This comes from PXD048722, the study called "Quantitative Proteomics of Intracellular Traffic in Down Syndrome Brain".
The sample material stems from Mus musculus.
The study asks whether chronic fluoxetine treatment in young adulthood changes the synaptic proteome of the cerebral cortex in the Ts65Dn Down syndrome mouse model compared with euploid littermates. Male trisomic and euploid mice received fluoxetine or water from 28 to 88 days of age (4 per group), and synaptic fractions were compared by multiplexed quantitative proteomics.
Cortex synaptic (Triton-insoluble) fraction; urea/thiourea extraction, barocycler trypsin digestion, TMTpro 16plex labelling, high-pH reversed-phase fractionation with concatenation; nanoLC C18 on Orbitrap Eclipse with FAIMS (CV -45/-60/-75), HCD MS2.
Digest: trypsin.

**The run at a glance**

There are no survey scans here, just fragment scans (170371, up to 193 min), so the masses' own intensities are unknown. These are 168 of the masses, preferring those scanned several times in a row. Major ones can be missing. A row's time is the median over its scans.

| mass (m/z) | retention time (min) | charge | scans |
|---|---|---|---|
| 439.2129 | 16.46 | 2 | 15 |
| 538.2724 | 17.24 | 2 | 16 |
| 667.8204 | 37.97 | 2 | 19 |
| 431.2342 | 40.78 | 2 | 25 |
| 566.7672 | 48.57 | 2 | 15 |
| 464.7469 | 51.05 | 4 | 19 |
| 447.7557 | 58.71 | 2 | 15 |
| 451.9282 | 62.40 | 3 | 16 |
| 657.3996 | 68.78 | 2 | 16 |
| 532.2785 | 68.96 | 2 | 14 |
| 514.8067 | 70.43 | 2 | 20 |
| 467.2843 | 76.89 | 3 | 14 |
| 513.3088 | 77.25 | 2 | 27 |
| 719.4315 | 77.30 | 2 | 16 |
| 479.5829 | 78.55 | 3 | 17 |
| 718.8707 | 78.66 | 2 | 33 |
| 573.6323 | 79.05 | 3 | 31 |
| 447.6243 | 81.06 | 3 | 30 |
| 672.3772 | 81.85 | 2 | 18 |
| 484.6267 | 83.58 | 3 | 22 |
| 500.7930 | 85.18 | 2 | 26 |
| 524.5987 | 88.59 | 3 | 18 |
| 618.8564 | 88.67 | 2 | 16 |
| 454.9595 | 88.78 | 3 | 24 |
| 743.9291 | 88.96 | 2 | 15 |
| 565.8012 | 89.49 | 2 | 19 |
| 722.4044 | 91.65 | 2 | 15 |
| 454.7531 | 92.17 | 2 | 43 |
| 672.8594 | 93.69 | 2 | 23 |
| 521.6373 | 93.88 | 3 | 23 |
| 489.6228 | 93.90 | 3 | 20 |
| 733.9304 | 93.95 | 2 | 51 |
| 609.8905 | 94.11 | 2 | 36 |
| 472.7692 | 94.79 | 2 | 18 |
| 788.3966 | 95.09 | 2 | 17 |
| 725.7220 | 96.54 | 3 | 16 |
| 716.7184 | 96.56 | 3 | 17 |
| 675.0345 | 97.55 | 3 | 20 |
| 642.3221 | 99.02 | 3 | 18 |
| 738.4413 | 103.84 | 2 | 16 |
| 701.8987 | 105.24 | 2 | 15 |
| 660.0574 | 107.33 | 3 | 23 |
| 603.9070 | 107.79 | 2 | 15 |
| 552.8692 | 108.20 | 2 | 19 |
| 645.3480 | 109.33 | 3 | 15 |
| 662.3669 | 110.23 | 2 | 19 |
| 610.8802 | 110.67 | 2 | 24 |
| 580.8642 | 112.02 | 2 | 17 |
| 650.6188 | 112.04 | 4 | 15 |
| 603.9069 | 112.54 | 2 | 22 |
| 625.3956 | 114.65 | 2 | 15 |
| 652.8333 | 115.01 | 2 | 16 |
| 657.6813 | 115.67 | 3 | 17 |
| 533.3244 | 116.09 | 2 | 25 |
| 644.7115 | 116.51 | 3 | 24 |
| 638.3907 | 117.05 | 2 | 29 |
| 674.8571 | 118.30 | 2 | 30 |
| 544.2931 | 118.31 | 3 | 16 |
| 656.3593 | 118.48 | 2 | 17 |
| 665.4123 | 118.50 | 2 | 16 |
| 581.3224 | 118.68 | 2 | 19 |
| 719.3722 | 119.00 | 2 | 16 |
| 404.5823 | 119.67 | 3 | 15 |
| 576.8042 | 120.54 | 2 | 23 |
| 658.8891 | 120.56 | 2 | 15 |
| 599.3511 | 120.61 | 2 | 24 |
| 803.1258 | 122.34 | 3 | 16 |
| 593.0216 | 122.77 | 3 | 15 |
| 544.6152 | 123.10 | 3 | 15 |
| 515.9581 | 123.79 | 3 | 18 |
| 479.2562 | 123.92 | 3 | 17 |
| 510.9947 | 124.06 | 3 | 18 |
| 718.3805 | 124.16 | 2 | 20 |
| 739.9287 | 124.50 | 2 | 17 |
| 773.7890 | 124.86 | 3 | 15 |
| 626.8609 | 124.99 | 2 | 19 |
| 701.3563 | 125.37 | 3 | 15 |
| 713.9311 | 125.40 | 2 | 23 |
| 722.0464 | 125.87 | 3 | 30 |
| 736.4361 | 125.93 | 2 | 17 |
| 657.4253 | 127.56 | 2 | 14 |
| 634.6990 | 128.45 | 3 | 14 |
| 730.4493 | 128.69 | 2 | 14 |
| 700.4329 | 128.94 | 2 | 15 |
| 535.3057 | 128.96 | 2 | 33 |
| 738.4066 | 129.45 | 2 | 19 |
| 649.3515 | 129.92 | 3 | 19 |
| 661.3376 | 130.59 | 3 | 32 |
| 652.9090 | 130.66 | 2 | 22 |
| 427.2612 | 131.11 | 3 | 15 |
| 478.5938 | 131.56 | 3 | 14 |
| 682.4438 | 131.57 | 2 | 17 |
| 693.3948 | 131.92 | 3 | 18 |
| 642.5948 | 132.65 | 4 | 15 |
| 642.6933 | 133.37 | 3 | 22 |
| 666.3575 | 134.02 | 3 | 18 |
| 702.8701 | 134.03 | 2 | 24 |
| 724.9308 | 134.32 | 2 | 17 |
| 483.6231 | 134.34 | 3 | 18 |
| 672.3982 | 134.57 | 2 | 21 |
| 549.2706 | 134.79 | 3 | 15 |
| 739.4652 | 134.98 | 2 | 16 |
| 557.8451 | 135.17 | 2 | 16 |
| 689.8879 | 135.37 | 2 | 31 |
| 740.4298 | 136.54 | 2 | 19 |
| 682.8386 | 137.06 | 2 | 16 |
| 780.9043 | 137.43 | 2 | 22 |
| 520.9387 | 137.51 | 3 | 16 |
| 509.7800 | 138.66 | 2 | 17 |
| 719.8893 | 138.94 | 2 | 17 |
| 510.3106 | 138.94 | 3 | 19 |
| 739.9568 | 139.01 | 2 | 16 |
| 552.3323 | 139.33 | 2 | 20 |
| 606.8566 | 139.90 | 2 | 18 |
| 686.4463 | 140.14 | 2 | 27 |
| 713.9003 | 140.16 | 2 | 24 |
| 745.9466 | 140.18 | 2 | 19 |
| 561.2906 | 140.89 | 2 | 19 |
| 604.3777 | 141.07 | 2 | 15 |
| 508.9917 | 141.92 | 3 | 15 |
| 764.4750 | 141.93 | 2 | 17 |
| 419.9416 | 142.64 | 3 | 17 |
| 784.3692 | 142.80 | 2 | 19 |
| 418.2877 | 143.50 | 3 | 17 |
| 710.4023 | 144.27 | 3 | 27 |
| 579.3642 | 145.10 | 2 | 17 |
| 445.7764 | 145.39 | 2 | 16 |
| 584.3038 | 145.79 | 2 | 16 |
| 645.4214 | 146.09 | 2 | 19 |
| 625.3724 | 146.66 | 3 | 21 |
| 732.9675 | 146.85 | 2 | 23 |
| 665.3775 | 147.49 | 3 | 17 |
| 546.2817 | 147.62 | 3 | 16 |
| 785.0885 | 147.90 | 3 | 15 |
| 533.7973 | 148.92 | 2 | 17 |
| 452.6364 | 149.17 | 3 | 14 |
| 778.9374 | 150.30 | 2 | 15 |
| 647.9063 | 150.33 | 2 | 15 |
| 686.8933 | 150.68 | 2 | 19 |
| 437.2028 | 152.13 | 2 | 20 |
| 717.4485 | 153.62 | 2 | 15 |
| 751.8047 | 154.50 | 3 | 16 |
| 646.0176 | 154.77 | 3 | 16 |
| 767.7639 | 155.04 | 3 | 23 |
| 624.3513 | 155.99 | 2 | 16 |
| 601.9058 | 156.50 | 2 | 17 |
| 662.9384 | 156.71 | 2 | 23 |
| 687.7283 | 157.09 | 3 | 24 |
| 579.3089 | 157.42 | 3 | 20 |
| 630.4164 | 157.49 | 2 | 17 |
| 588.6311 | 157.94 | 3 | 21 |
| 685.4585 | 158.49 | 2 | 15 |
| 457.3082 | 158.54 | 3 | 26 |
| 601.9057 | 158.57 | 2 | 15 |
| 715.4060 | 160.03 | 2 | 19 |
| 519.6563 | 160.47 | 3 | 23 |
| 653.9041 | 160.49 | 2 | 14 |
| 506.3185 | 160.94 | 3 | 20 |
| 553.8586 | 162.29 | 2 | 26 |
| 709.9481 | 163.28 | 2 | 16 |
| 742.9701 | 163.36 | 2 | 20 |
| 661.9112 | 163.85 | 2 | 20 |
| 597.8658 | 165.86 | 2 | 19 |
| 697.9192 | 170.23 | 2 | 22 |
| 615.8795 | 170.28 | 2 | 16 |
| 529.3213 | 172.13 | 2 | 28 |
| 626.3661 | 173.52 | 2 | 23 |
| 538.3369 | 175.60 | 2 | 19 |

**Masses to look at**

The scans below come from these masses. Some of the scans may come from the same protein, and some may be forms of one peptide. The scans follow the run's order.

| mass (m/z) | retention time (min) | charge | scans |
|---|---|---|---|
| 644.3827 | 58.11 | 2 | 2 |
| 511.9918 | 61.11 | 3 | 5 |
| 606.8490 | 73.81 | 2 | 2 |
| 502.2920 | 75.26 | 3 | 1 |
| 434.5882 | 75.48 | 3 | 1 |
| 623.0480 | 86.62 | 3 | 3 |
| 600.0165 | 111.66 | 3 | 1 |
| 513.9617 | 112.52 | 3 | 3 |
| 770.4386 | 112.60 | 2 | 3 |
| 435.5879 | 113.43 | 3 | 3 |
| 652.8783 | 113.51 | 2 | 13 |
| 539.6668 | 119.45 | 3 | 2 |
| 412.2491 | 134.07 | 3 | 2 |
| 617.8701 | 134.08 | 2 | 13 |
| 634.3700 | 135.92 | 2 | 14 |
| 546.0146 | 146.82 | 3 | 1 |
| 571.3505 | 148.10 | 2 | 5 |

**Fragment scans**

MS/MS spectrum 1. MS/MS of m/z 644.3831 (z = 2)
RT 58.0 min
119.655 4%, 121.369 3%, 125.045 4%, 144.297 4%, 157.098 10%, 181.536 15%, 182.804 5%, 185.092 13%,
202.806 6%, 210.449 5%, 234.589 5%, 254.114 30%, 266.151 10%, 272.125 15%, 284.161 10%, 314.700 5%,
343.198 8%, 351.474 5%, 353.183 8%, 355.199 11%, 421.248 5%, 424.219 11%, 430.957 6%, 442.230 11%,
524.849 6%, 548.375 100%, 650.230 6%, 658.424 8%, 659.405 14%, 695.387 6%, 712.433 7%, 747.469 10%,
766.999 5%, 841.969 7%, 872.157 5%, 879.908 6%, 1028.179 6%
Peak annotations:
548.38 y2
747.47 y4
185.09 b2
272.13 b3
442.23 b5
658.42 y3-H2O
659.41 y3-NH3
254.11 b3-H2O
353.18 b4-H2O
424.22 b5-H2O
157.10 a2
266.15 internal-PSV-H2O
284.16 internal-PSV
355.20 internal-PSVA
Best candidate: SPSVAVAQPK(+304.21) (near certain, 99%)
Source protein: Electrogenic aspartate/glutamate antiporter SLC25A12, mitochondrial (Slc25a12, Q8BH59)

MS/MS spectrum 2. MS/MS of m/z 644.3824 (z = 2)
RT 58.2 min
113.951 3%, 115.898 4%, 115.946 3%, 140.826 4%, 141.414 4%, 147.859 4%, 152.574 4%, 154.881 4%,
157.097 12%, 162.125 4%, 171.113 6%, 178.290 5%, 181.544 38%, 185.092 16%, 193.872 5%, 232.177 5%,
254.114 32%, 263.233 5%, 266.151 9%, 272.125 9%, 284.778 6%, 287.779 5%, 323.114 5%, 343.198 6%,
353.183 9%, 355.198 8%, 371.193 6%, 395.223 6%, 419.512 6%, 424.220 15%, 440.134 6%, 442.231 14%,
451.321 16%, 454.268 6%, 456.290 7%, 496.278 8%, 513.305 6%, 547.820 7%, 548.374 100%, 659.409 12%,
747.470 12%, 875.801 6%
Same precursor as scan 1 and at about the same time. Recurring here: that scan's b2, b3, b5, y2 and y4.
Peak annotations:
451.32 y1
548.37 y2
747.47 y4
185.09 b2
272.13 b3
371.19 b4
442.23 b5
659.41 y3-NH3
254.11 b3-H2O
353.18 b4-H2O
424.22 b5-H2O
157.10 a2
343.20 a4
171.11 internal-VA
355.20 internal-PSVA
454.27 internal-PSVAV
Best candidate: SPSVAVAQPK(+304.21) (near certain, 99%)
Source protein: Electrogenic aspartate/glutamate antiporter SLC25A12, mitochondrial (Slc25a12, Q8BH59)

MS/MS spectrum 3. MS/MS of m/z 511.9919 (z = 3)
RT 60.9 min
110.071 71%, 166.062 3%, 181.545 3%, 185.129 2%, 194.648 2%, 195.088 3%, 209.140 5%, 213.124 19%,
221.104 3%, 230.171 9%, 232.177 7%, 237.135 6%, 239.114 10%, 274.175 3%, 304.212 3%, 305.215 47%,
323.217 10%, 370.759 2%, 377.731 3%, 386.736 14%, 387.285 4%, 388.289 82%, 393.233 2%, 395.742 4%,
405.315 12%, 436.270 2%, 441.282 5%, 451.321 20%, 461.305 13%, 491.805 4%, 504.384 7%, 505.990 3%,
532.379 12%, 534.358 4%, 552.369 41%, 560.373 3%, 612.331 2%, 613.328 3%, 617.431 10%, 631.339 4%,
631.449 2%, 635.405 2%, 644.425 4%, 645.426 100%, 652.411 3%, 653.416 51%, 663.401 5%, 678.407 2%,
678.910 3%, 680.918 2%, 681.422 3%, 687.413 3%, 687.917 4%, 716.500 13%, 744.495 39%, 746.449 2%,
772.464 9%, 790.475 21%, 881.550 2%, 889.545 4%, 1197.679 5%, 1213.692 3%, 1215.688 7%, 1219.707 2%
Peak annotations:
451.32 y1
552.37 y2
653.42 y3
790.48 y4
395.74 y4 2+
889.55 y5
213.12 b2
645.43 b3
323.22 b3 2+
744.50 b4
881.55 b5
441.28 b5 2+
491.81 b6 2+
534.36 y2-H2O
635.41 y3-H2O
772.46 y4-H2O
386.74 y4-H2O 2+
436.27 y5-H2O 2+
185.13 a2
617.43 a3
716.50 a4
505.99 p-H2O 3+
209.14 internal-VH-CO
221.10 internal-HT-H2O
237.14 internal-VH
239.11 internal-HT
504.38 internal-VK(+304.21)-CO
532.38 internal-VK(+304.21)
631.45 internal-VK(+304.21)V
110.07 immonium H
305.22 tag ion
Best candidate: (+42.01)-AVK(+304.21)VHTTK(+304.21) (near certain, 99%)
Source protein: Electrogenic aspartate/glutamate antiporter SLC25A12, mitochondrial (Slc25a12, Q8BH59)

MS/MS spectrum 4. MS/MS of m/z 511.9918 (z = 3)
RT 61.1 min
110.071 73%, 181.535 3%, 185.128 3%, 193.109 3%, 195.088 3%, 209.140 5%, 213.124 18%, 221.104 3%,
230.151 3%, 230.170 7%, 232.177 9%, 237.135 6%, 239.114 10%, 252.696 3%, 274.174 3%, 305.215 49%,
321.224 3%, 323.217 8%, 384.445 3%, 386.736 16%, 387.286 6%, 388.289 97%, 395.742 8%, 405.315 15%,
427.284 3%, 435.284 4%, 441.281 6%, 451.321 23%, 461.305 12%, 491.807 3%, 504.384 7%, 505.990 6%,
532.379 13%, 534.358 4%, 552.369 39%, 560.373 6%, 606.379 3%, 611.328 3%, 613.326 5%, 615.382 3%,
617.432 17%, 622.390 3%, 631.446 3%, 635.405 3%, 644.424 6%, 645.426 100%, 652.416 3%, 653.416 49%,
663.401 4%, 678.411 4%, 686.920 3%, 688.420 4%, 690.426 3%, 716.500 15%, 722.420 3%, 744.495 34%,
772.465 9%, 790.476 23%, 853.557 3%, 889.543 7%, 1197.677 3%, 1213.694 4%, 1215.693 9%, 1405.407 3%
Same precursor as scan 3 and at about the same time. The peaks in common include scan 3's b5 2+, b6 2+, y1, y2, y3, y4, y4 2+ and y5.
Peak annotations:
451.32 y1
552.37 y2
653.42 y3
790.48 y4
395.74 y4 2+
889.54 y5
213.12 b2
645.43 b3
323.22 b3 2+
744.50 b4
441.28 b5 2+
491.81 b6 2+
534.36 y2-H2O
635.41 y3-H2O
772.47 y4-H2O
386.74 y4-H2O 2+
652.42 y6-H2O 2+
185.13 a2
617.43 a3
716.50 a4
505.99 p-H2O 3+
209.14 internal-VH-CO
221.10 internal-HT-H2O
237.14 internal-VH
239.11 internal-HT
504.38 internal-VK(+304.21)-CO
532.38 internal-VK(+304.21)
631.45 internal-VK(+304.21)V
110.07 immonium H
305.22 tag ion
Best candidate: (+42.01)-AVK(+304.21)VHTTK(+304.21) (near certain, 99%)
Source protein: Electrogenic aspartate/glutamate antiporter SLC25A12, mitochondrial (Slc25a12, Q8BH59)

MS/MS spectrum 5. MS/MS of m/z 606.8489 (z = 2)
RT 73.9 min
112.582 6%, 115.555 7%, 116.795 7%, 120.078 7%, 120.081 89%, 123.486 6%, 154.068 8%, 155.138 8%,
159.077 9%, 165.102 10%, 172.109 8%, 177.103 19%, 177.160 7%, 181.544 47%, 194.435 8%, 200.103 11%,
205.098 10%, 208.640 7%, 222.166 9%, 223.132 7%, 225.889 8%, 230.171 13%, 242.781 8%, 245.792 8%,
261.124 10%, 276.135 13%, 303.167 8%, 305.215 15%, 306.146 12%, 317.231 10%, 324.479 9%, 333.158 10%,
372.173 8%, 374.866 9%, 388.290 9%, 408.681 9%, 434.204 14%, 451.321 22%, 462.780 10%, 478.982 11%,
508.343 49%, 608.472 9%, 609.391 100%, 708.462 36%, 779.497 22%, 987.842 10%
Peak annotations:
451.32 y1
508.34 y2
609.39 y3
708.46 y4
779.50 y5
159.08 b2
306.15 b3
434.20 b4
172.11 internal-QA-CO
177.10 internal-GF-CO
200.10 internal-QA
205.10 internal-GF
276.14 internal-FQ
333.16 internal-GFQ
120.08 immonium F
305.22 tag ion
Best candidate: TGFQAVTGK(+304.21) (near certain, 99%)
Source protein: Eukaryotic translation initiation factor 2 subunit 2 (Eif2s2, Q99L45)

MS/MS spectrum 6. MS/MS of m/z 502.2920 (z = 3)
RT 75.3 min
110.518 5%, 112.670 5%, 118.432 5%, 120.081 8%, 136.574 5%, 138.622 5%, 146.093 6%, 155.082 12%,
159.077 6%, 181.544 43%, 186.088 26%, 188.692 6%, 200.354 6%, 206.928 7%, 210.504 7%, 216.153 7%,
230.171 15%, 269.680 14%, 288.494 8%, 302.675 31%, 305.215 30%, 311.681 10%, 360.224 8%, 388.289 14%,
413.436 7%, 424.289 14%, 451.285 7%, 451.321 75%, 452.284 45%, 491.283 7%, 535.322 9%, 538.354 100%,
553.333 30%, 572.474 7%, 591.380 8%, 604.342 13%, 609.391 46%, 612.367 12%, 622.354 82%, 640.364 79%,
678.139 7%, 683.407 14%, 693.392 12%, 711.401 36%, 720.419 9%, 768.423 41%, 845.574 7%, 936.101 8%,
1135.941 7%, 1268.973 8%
Peak annotations:
451.32 y1
538.35 y2
269.68 y2 2+
609.39 y3
452.28 b1
553.33 b2
640.36 b3
711.40 b4
768.42 b5
591.38 y3-H2O
720.42 y4-NH3
360.22 y4-H2O 2+
535.32 b2-H2O
622.35 b3-H2O
693.39 b4-H2O
424.29 a1
612.37 a3
683.41 a4
159.08 internal-SA
186.09 internal-GQ
120.08 immonium F
305.22 tag ion
Best candidate: (+304.21)-FTSAGQASK(+304.21) (near certain, 99%)
Source protein: Heterogeneous nuclear ribonucleoprotein L-like (Hnrnpll, Q921F4)

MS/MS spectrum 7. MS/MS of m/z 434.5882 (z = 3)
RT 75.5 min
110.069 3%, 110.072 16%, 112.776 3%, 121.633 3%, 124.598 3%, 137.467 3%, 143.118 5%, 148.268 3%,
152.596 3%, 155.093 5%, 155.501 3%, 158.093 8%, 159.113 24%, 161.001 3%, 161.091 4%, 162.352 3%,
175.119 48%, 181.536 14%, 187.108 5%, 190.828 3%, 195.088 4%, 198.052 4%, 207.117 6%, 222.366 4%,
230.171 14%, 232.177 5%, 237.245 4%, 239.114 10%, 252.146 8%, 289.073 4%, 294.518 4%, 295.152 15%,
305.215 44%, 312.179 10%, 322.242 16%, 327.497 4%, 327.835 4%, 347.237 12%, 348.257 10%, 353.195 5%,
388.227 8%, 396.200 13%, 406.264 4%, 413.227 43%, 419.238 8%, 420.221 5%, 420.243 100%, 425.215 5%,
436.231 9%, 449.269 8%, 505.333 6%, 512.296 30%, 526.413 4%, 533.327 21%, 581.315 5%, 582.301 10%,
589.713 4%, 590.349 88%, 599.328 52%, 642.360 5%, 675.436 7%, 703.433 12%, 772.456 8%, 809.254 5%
Peak annotations:
175.12 y1
312.18 y2
413.23 y3
207.12 y3 2+
512.30 y4
599.33 y5
420.24 b1
533.33 b2
590.35 b3
703.43 b4
158.09 y1-NH3
295.15 y2-NH3
396.20 y3-NH3
581.32 y5-H2O
582.30 y5-NH3
772.46 b5-H2O
505.33 a2
675.44 a4
159.11 internal-SV-CO
187.11 internal-SV
239.11 internal-TH
425.22 internal-SVTH
110.07 immonium H
305.22 tag ion
Best candidate: (+304.21)-DIGLSVTHR (near certain, 99%)
Source protein: Kinase suppressor of Ras 1 (Ksr1, Q61097)

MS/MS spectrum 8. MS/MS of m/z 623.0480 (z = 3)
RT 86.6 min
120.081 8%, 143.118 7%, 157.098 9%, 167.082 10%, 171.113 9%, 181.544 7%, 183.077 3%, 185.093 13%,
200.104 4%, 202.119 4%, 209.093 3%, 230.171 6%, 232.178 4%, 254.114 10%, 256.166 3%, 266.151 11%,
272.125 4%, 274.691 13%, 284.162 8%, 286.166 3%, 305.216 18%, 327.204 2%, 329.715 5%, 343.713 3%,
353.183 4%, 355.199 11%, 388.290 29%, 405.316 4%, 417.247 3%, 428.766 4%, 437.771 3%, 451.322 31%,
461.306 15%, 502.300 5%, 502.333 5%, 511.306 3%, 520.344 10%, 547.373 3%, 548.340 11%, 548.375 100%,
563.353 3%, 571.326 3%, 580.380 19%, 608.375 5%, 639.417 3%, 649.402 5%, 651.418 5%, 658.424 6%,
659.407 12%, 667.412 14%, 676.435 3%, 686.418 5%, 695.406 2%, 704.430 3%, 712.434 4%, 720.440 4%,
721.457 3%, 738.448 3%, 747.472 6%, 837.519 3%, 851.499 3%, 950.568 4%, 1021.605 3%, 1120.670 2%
Compared with scan 1, the neutral mass is about 579.37 Da heavier. Shared peaks include scan 1's y2 and y4. Shifted by that mass: that scan's b3 to 851.50 (b5 here), b5 to 1021.61 (b7 here).
Peak annotations:
451.32 y1
548.38 y2
274.69 y2 2+
676.44 y3
747.47 y4
580.38 b2
667.41 b3
851.50 b5
950.57 b6
1021.61 b7
511.31 b7 2+
1120.67 b8
658.42 y3-H2O
659.41 y3-NH3
563.35 b2-NH3
649.40 b3-H2O
417.25 b5-H2O 2+
502.30 b7-H2O 2+
639.42 a3
143.12 internal-VA-CO
157.10 internal-SP-CO
167.08 internal-SP-H2O
171.11 internal-VA
185.09 internal-SP
200.10 internal-AQ
254.11 internal-SPS-H2O
266.15 internal-PSV-H2O
272.13 internal-SPS
284.16 internal-PSV
355.20 internal-PSVA
502.33 internal-K(+304.21)S-H2O
520.34 internal-K(+304.21)S
704.43 internal-K(+304.21)SPS
120.08 immonium F
305.22 tag ion
Best candidate: FK(+304.21)SPSVAVAQPK(+304.21) (near certain, 99%)
Source protein: Electrogenic aspartate/glutamate antiporter SLC25A12, mitochondrial (Slc25a12, Q8BH59)

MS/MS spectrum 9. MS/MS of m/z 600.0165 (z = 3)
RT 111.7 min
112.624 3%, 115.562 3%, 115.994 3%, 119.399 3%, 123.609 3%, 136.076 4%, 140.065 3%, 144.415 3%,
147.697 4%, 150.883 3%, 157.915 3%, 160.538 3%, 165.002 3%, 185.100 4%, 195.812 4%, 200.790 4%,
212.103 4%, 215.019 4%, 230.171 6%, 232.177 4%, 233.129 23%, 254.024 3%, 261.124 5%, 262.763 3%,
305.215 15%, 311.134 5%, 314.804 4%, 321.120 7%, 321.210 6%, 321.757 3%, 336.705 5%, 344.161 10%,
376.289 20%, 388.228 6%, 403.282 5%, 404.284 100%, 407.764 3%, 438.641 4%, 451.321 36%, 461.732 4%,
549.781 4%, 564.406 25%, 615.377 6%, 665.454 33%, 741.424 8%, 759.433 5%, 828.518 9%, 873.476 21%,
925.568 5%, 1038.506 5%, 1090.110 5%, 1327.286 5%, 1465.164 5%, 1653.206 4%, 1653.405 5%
Peak annotations:
451.32 y1
564.41 y2
665.45 y3
828.52 y4
925.57 y5
404.28 b1
615.38 b3
759.43 b5
873.48 b6
741.42 b5-H2O
376.29 a1
212.10 internal-PN
233.13 internal-PY-CO
261.12 internal-PY
136.08 immonium Y
305.22 tag ion
Best candidate: (+304.21)-VPNGSNPYTLK(+304.21) (near certain, 99%)
Source protein: Heterogeneous nuclear ribonucleoprotein L-like (Hnrnpll, Q921F4)

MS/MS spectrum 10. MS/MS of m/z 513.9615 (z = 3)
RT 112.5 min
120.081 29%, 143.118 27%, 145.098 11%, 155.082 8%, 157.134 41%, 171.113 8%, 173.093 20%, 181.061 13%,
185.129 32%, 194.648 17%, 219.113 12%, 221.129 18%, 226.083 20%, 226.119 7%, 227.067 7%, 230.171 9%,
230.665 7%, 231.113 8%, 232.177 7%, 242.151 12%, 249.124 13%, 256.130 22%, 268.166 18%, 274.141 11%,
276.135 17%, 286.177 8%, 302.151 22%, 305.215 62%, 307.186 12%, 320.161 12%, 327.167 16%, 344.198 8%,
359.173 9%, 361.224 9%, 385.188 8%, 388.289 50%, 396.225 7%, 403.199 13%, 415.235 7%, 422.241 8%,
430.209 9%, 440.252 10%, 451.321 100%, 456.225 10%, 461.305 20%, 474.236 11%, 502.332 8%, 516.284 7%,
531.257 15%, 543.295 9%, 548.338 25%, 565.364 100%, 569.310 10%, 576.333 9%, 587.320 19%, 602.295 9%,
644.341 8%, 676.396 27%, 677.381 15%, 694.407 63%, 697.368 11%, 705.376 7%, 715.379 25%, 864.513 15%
Peak annotations:
451.32 y1
565.36 y2
694.41 y3
864.51 y5
185.13 b2
286.18 b3
548.34 y2-NH3
676.40 y3-H2O
677.38 y3-NH3
268.17 b3-H2O
440.25 b5-H2O
587.32 b6-H2O
715.38 b8-H2O
157.13 a2
143.12 internal-GI-CO
145.10 internal-AT-CO
155.08 internal-AT-H2O
171.11 internal-GI
173.09 internal-AT
219.11 internal-FA
221.13 internal-TF-CO
231.11 internal-TF-H2O
242.15 internal-AGI
249.12 internal-TF
256.13 internal-TAT-H2O
274.14 internal-TAT
276.14 internal-FAG
302.15 internal-ATF-H2O
320.16 internal-ATF
120.08 immonium F
305.22 tag ion
Best candidate: LATATFAGIENK(+304.21) (near certain, 99%)
Source protein: Electrogenic aspartate/glutamate antiporter SLC25A12, mitochondrial (Slc25a12, Q8BH59)

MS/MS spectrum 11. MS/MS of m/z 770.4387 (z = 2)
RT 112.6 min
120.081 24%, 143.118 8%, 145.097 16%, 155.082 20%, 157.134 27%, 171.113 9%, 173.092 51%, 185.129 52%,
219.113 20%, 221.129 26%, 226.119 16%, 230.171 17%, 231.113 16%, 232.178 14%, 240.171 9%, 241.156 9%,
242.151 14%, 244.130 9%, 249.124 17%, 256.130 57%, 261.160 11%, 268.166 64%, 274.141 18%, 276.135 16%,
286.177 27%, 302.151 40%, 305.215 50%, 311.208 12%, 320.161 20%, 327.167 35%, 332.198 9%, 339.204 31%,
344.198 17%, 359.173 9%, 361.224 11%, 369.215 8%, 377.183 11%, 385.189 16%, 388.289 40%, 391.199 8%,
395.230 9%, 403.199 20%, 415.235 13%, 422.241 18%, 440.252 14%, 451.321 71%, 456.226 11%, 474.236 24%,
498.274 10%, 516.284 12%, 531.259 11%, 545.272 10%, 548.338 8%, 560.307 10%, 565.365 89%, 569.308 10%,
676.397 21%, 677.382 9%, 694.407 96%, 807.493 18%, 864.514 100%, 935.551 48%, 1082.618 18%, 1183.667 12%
Same neutral mass as scan 10, at another charge and at about the same time. The peaks in common include that scan's b2, b3, y1, y2, y3 and y5.
Peak annotations:
451.32 y1
565.37 y2
694.41 y3
807.49 y4
864.51 y5
935.55 y6
1082.62 y7
1183.67 y8
185.13 b2
286.18 b3
548.34 y2-NH3
676.40 y3-H2O
677.38 y3-NH3
268.17 b3-H2O
339.20 b4-H2O
440.25 b5-H2O
157.13 a2
143.12 internal-GI-CO
145.10 internal-AT-CO
155.08 internal-AT-H2O
171.11 internal-GI
173.09 internal-AT
219.11 internal-FA
221.13 internal-TF-CO
226.12 internal-ATA-H2O
231.11 internal-TF-H2O
242.15 internal-AGI
244.13 internal-ATA
249.12 internal-TF
256.13 internal-TAT-H2O
274.14 internal-TAT
276.14 internal-FAG
302.15 internal-ATF-H2O
320.16 internal-ATF
377.18 internal-TFAG
391.20 internal-ATFA
120.08 immonium F
305.22 tag ion
Best candidate: LATATFAGIENK(+304.21) (near certain, 99%)
Source protein: Electrogenic aspartate/glutamate antiporter SLC25A12, mitochondrial (Slc25a12, Q8BH59)

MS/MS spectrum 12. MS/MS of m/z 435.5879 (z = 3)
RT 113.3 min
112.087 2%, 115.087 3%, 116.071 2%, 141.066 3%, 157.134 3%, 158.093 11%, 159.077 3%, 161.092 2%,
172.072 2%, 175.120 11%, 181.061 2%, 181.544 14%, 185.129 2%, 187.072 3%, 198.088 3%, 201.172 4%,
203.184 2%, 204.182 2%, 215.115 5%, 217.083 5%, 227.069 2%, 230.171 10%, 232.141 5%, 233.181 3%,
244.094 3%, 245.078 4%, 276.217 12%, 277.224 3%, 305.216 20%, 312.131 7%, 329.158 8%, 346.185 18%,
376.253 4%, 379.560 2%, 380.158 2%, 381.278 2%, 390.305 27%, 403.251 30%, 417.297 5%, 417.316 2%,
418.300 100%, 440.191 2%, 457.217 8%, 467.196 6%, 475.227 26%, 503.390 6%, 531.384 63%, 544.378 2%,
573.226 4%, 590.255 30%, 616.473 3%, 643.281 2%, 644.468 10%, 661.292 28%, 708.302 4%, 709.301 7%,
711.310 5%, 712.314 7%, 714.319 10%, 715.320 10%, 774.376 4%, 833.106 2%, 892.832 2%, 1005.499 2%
Peak annotations:
175.12 y1
232.14 y2
346.19 y3
475.23 y4
590.26 y5
661.29 y6
774.38 y7
418.30 b1
531.38 b2
644.47 b3
158.09 y1-NH3
215.12 y2-NH3
329.16 y3-NH3
457.22 y4-H2O
573.23 y5-NH3
643.28 y6-H2O
390.31 a1
503.39 a2
616.47 a3
157.13 internal-LA-CO
159.08 internal-AD-CO
172.07 internal-NG
185.13 internal-LA
187.07 internal-AD
217.08 internal-DE-CO
227.07 internal-DE-H2O
244.09 internal-EN
245.08 internal-DE
112.09 immonium R-NH3
305.22 tag ion
Best candidate: (+304.21)-LLLADENGR (near certain, 99%)
Source protein: Electrogenic aspartate/glutamate antiporter SLC25A12, mitochondrial (Slc25a12, Q8BH59)

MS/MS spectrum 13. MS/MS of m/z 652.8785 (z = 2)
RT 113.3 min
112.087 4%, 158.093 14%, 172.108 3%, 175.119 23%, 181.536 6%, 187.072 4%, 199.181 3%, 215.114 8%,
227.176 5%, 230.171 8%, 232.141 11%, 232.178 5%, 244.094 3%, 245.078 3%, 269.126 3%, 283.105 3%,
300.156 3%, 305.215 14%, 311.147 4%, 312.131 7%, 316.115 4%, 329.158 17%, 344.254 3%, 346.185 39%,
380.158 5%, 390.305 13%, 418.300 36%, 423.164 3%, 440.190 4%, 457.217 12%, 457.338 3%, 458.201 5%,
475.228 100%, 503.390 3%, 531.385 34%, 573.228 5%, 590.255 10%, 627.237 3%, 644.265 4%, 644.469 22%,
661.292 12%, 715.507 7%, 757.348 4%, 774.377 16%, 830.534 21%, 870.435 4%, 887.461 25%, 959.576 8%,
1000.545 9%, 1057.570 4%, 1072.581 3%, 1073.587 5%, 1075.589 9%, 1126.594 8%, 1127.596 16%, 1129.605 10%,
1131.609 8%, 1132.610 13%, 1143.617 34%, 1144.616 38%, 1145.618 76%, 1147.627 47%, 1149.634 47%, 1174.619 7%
The same neutral mass as scan 12, at another charge and at about the same time. Recurring here: scan 12's b3, y1, y2, y3, y4, y5, y6 and y7.
Peak annotations:
175.12 y1
232.14 y2
346.19 y3
475.23 y4
590.26 y5
661.29 y6
774.38 y7
887.46 y8
418.30 b1
531.39 b2
644.47 b3
715.51 b4
830.53 b5
959.58 b6
158.09 y1-NH3
215.11 y2-NH3
329.16 y3-NH3
457.22 y4-H2O
458.20 y4-NH3
573.23 y5-NH3
644.27 y6-NH3
757.35 y7-NH3
870.44 y8-NH3
390.31 a1
503.39 a2
187.07 internal-AD
199.18 internal-LL-CO
227.18 internal-LL
244.09 internal-EN
245.08 internal-DE
300.16 internal-LAD
316.12 internal-ADE
112.09 immonium R-NH3
305.22 tag ion
Best candidate: (+304.21)-LLLADENGR (near certain, 99%)
Source protein: Electrogenic aspartate/glutamate antiporter SLC25A12, mitochondrial (Slc25a12, Q8BH59)

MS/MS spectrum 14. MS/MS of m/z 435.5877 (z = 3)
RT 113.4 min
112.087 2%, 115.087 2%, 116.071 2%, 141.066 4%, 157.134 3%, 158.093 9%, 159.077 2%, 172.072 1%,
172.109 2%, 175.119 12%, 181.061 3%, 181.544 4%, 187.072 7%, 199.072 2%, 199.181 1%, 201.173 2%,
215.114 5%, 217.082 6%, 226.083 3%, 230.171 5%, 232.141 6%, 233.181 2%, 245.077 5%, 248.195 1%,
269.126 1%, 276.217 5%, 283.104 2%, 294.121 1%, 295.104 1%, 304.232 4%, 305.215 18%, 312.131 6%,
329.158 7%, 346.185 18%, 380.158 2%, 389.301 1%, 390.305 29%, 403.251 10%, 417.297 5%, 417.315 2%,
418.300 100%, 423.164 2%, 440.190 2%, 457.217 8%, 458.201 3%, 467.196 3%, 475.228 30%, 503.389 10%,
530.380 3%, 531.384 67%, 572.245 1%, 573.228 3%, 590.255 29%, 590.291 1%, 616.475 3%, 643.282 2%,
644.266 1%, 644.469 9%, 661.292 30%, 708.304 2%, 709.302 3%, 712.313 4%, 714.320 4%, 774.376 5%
The same precursor as scan 12 and at about the same time. Shared peaks include that scan's b3, y1, y2, y3, y4, y5, y6 and y7.
Peak annotations:
175.12 y1
232.14 y2
346.19 y3
475.23 y4
590.26 y5
661.29 y6
774.38 y7
418.30 b1
531.38 b2
644.47 b3
158.09 y1-NH3
215.11 y2-NH3
329.16 y3-NH3
457.22 y4-H2O
458.20 y4-NH3
572.25 y5-H2O
573.23 y5-NH3
643.28 y6-H2O
644.27 y6-NH3
390.31 a1
503.39 a2
616.48 a3
159.08 internal-AD-CO
172.07 internal-NG
187.07 internal-AD
217.08 internal-DE-CO
245.08 internal-DE
112.09 immonium R-NH3
305.22 tag ion
Best candidate: (+304.21)-LLLADENGR (near certain, 99%)
Source protein: Electrogenic aspartate/glutamate antiporter SLC25A12, mitochondrial (Slc25a12, Q8BH59)

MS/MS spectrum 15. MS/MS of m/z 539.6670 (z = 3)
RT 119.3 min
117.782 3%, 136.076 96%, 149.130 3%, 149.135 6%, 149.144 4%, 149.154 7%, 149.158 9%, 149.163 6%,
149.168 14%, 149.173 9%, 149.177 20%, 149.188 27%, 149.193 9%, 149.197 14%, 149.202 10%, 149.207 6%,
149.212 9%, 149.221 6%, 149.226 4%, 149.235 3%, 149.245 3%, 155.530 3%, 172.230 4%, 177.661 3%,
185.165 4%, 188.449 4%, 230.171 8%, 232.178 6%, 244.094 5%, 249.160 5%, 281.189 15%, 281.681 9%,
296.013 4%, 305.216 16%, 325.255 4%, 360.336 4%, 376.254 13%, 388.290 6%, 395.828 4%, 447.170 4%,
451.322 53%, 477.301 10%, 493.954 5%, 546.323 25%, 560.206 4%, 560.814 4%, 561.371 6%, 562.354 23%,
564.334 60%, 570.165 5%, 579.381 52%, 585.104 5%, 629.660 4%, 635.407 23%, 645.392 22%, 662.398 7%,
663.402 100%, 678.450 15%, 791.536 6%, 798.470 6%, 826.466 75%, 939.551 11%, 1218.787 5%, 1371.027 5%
Peak annotations:
451.32 y1
579.38 y2
678.45 y3
791.54 y4
376.25 b1
477.30 b2
564.33 b3
663.40 b4
826.47 b5
939.55 b6
561.37 y2-H2O
562.35 y2-NH3
281.68 y2-NH3 2+
546.32 b3-H2O
645.39 b4-H2O
635.41 a4
798.47 a5
136.08 immonium Y
305.22 tag ion
Best candidate: (+304.21)-ATSVYLVQK(+304.21) (near certain, 99%)
Source protein: DIS3-like exonuclease 2 (Dis3l2, Q8CI75)

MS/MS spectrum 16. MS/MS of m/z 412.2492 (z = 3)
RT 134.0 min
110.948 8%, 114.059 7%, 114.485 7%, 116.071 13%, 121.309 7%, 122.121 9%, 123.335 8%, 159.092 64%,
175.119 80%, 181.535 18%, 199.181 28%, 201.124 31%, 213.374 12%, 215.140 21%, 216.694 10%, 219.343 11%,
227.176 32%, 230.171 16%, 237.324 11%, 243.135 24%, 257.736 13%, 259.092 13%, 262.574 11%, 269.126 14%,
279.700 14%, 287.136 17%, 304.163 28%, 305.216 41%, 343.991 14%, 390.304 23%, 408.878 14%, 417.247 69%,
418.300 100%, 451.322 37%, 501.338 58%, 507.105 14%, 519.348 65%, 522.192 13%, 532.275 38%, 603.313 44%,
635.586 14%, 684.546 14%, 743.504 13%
Peak annotations:
175.12 y1
304.16 y2
417.25 y3
532.28 y4
603.31 y5
418.30 b1
519.35 b2
287.14 y2-NH3
501.34 b2-H2O
390.30 a1
215.14 internal-TL
243.14 internal-IE
305.22 tag ion
Best candidate: (+304.21)-LTLADIER (near certain, 99%)
Source protein: Electrogenic aspartate/glutamate antiporter SLC25A12, mitochondrial (Slc25a12, Q8BH59)

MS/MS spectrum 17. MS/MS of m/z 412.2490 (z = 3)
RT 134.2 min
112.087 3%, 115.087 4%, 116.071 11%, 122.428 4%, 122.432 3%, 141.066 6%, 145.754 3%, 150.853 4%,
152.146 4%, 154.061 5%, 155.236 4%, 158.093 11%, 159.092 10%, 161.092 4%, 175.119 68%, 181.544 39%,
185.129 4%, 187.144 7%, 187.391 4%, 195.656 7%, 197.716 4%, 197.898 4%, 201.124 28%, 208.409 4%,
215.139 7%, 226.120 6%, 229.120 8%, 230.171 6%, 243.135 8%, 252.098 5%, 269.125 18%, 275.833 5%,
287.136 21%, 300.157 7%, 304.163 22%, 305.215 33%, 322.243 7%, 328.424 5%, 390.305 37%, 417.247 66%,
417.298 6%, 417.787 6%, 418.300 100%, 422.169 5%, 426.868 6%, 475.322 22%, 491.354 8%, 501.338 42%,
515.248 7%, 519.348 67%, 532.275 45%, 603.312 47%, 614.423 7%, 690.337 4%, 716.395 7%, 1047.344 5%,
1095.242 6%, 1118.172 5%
Same precursor as scan 16 and at about the same time. Shared peaks include scan 16's b1, b2, y1, y2, y3, y4 and y5.
Peak annotations:
175.12 y1
304.16 y2
417.25 y3
532.28 y4
603.31 y5
716.40 y6
418.30 b1
519.35 b2
158.09 y1-NH3
287.14 y2-NH3
515.25 y4-NH3
501.34 b2-H2O
614.42 b3-H2O
390.31 a1
491.35 a2
185.13 internal-LA
187.14 internal-TL-CO
201.12 internal-DI-CO
215.14 internal-TL
229.12 internal-DI
243.14 internal-IE
300.16 internal-LAD
112.09 immonium R-NH3
305.22 tag ion
Best candidate: (+304.21)-LTLADIER (near certain, 99%)
Source protein: Electrogenic aspartate/glutamate antiporter SLC25A12, mitochondrial (Slc25a12, Q8BH59)

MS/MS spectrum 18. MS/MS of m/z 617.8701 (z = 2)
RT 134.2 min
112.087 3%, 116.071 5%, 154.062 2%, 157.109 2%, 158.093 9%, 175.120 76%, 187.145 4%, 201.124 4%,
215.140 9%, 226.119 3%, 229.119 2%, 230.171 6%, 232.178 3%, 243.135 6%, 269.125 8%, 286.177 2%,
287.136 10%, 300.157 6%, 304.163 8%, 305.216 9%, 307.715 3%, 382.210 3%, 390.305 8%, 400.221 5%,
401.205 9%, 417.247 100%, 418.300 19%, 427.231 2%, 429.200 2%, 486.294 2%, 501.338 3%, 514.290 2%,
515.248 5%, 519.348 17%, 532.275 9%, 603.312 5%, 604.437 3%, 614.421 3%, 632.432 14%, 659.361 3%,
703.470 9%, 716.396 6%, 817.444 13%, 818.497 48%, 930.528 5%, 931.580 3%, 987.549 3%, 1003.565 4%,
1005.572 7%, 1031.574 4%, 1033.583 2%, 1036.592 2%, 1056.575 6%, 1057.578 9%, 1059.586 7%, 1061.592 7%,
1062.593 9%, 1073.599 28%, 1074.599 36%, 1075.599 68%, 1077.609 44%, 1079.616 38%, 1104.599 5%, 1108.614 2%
The same neutral mass as scan 16, in a different charge state and at about the same time. The peaks in common include that scan's b1, b2, y1, y2, y3, y4 and y5.
Peak annotations:
175.12 y1
304.16 y2
417.25 y3
532.28 y4
603.31 y5
716.40 y6
817.44 y7
418.30 b1
519.35 b2
632.43 b3
703.47 b4
818.50 b5
931.58 b6
157.11 y1-H2O
158.09 y1-NH3
287.14 y2-NH3
400.22 y3-NH3
515.25 y4-NH3
501.34 b2-H2O
614.42 b3-H2O
390.31 a1
604.44 a3
187.15 internal-TL-CO
201.12 internal-DI-CO
215.14 internal-TL
229.12 internal-DI
243.14 internal-IE
286.18 internal-TLA
300.16 internal-LAD
401.21 internal-TLAD
429.20 internal-ADIE
112.09 immonium R-NH3
305.22 tag ion
Best candidate: (+304.21)-LTLADIER (near certain, 99%)
Source protein: Electrogenic aspartate/glutamate antiporter SLC25A12, mitochondrial (Slc25a12, Q8BH59)

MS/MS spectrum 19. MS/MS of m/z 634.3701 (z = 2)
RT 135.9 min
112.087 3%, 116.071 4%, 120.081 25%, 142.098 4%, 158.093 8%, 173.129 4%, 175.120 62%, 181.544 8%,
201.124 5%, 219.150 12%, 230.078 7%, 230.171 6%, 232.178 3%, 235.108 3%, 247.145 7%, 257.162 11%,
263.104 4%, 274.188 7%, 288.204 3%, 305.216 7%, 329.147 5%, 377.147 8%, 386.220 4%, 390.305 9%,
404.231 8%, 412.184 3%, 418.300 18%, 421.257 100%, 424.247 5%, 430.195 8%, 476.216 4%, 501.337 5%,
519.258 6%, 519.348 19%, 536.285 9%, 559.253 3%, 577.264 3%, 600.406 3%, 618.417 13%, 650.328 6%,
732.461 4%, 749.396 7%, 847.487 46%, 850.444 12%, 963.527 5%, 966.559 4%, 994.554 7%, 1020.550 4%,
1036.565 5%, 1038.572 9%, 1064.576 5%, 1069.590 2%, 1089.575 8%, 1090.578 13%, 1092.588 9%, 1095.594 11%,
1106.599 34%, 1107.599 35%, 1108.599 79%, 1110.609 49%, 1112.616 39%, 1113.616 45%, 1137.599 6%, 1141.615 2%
Peak annotations:
175.12 y1
274.19 y2
421.26 y3
536.29 y4
650.33 y5
749.40 y6
850.44 y7
418.30 b1
519.35 b2
618.42 b3
732.46 b4
847.49 b5
994.55 b6
158.09 y1-NH3
257.16 y2-NH3
404.23 y3-NH3
519.26 y4-NH3
501.34 b2-H2O
600.41 b3-H2O
390.31 a1
966.56 a6
173.13 internal-TV-CO
201.12 internal-TV
219.15 internal-FV-CO
230.08 internal-ND
235.11 internal-DF-CO
247.15 internal-FV
263.10 internal-DF
329.15 internal-VND
377.15 internal-NDF
430.20 internal-TVND
476.22 internal-VNDF
112.09 immonium R-NH3
120.08 immonium F
305.22 tag ion
Best candidate: (+304.21)-LTVNDFVR (near certain, 99%)
Source protein: Electrogenic aspartate/glutamate antiporter SLC25A12, mitochondrial (Slc25a12, Q8BH59) (or a close relative)

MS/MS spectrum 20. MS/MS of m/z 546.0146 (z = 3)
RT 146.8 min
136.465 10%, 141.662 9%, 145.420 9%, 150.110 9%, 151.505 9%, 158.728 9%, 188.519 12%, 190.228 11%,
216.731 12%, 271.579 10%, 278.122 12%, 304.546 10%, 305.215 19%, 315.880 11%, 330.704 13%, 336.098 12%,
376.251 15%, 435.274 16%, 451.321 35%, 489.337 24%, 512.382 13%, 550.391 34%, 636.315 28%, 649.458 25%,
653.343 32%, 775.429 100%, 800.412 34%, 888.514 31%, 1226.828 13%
Peak annotations:
451.32 y1
550.39 y2
649.46 y3
376.25 b1
489.34 b2
775.43 b5
888.51 b6
305.22 tag ion
Best candidate: (+304.21)-ALNGDLVVVK(+304.21) (near certain, 99%)
Source protein: DIS3-like exonuclease 2 (Dis3l2, Q8CI75)

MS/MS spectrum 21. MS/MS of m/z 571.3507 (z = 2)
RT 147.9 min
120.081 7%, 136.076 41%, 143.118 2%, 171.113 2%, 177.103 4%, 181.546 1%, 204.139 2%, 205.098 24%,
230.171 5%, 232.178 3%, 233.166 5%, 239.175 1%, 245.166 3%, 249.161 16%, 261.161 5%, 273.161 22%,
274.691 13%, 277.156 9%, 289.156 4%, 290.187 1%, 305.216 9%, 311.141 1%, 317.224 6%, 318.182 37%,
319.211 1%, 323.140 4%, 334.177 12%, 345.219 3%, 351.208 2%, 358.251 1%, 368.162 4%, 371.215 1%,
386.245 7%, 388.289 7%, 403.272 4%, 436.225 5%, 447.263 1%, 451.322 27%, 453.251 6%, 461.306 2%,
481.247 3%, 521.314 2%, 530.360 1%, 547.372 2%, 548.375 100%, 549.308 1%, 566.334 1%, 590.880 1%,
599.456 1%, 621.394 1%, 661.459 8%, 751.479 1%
Peak annotations:
451.32 y1
548.38 y2
661.46 y3
205.10 b2
318.18 b3
481.25 b4
177.10 a2
290.19 a3
453.25 a4
143.12 internal-GL-CO
171.11 internal-GL
249.16 internal-LY-CO
277.16 internal-LY
334.18 internal-GLY
447.26 internal-GLYL
120.08 immonium F
136.08 immonium Y
305.22 tag ion
Best candidate: FGLYLPK(+304.21) (very likely, 95%)
Source protein: Electrogenic aspartate/glutamate antiporter SLC25A12, mitochondrial (Slc25a12, Q8BH59)

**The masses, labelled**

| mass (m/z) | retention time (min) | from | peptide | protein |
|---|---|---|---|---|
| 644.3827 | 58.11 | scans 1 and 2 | SPSVAVAQPK(+304.21) | Slc25a12 |
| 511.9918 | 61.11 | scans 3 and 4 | (+42.01)-AVK(+304.21)VHTTK(+304.21) | Slc25a12 |
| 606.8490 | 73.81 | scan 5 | TGFQAVTGK(+304.21) | Eif2s2 |
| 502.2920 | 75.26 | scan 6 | (+304.21)-FTSAGQASK(+304.21) | Hnrnpll |
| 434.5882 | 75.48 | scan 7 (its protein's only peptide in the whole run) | (+304.21)-DIGLSVTHR | Ksr1 (rests on one peptide) |
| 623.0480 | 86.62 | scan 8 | FK(+304.21)SPSVAVAQPK(+304.21) | Slc25a12 |
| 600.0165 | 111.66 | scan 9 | (+304.21)-VPNGSNPYTLK(+304.21) | Hnrnpll |
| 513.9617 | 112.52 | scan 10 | LATATFAGIENK(+304.21) | Slc25a12 |
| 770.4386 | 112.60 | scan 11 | LATATFAGIENK(+304.21) | Slc25a12 |
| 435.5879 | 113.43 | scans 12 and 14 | (+304.21)-LLLADENGR | Slc25a12 |
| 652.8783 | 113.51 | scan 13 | (+304.21)-LLLADENGR | Slc25a12 |
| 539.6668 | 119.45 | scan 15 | (+304.21)-ATSVYLVQK(+304.21) | Dis3l2 |
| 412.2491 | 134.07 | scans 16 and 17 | (+304.21)-LTLADIER | Slc25a12 |
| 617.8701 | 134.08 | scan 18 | (+304.21)-LTLADIER | Slc25a12 |
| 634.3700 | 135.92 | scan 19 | (+304.21)-LTVNDFVR | Slc25a12 (or a close relative) |
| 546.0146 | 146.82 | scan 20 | (+304.21)-ALNGDLVVVK(+304.21) | Dis3l2 |
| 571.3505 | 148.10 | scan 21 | FGLYLPK(+304.21) | Slc25a12 |

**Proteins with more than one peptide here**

- Scans 1, 2, 3, 4, 8, 10, 11, 12, 13, 14, 16, 17, 18, 19 and 21: 8 peptides of Electrogenic aspartate/glutamate antiporter SLC25A12, mitochondrial (Slc25a12, Q8BH59). These scans cover residues 2-9, 284-291, 407-414, 507-515 and 641-671 of its 677 residues. 1 of the peptides could also come from a close relative.
- Scans 6 and 9: 2 peptides of Heterogeneous nuclear ribonucleoprotein L-like (Hnrnpll, Q921F4). These scans cover residues 487-495 and 572-582 of its 591 residues.
- Scans 15 and 20: 2 peptides of DIS3-like exonuclease 2 (Dis3l2, Q8CI75). These scans cover residues 105-114 and 429-437 of its 870 residues.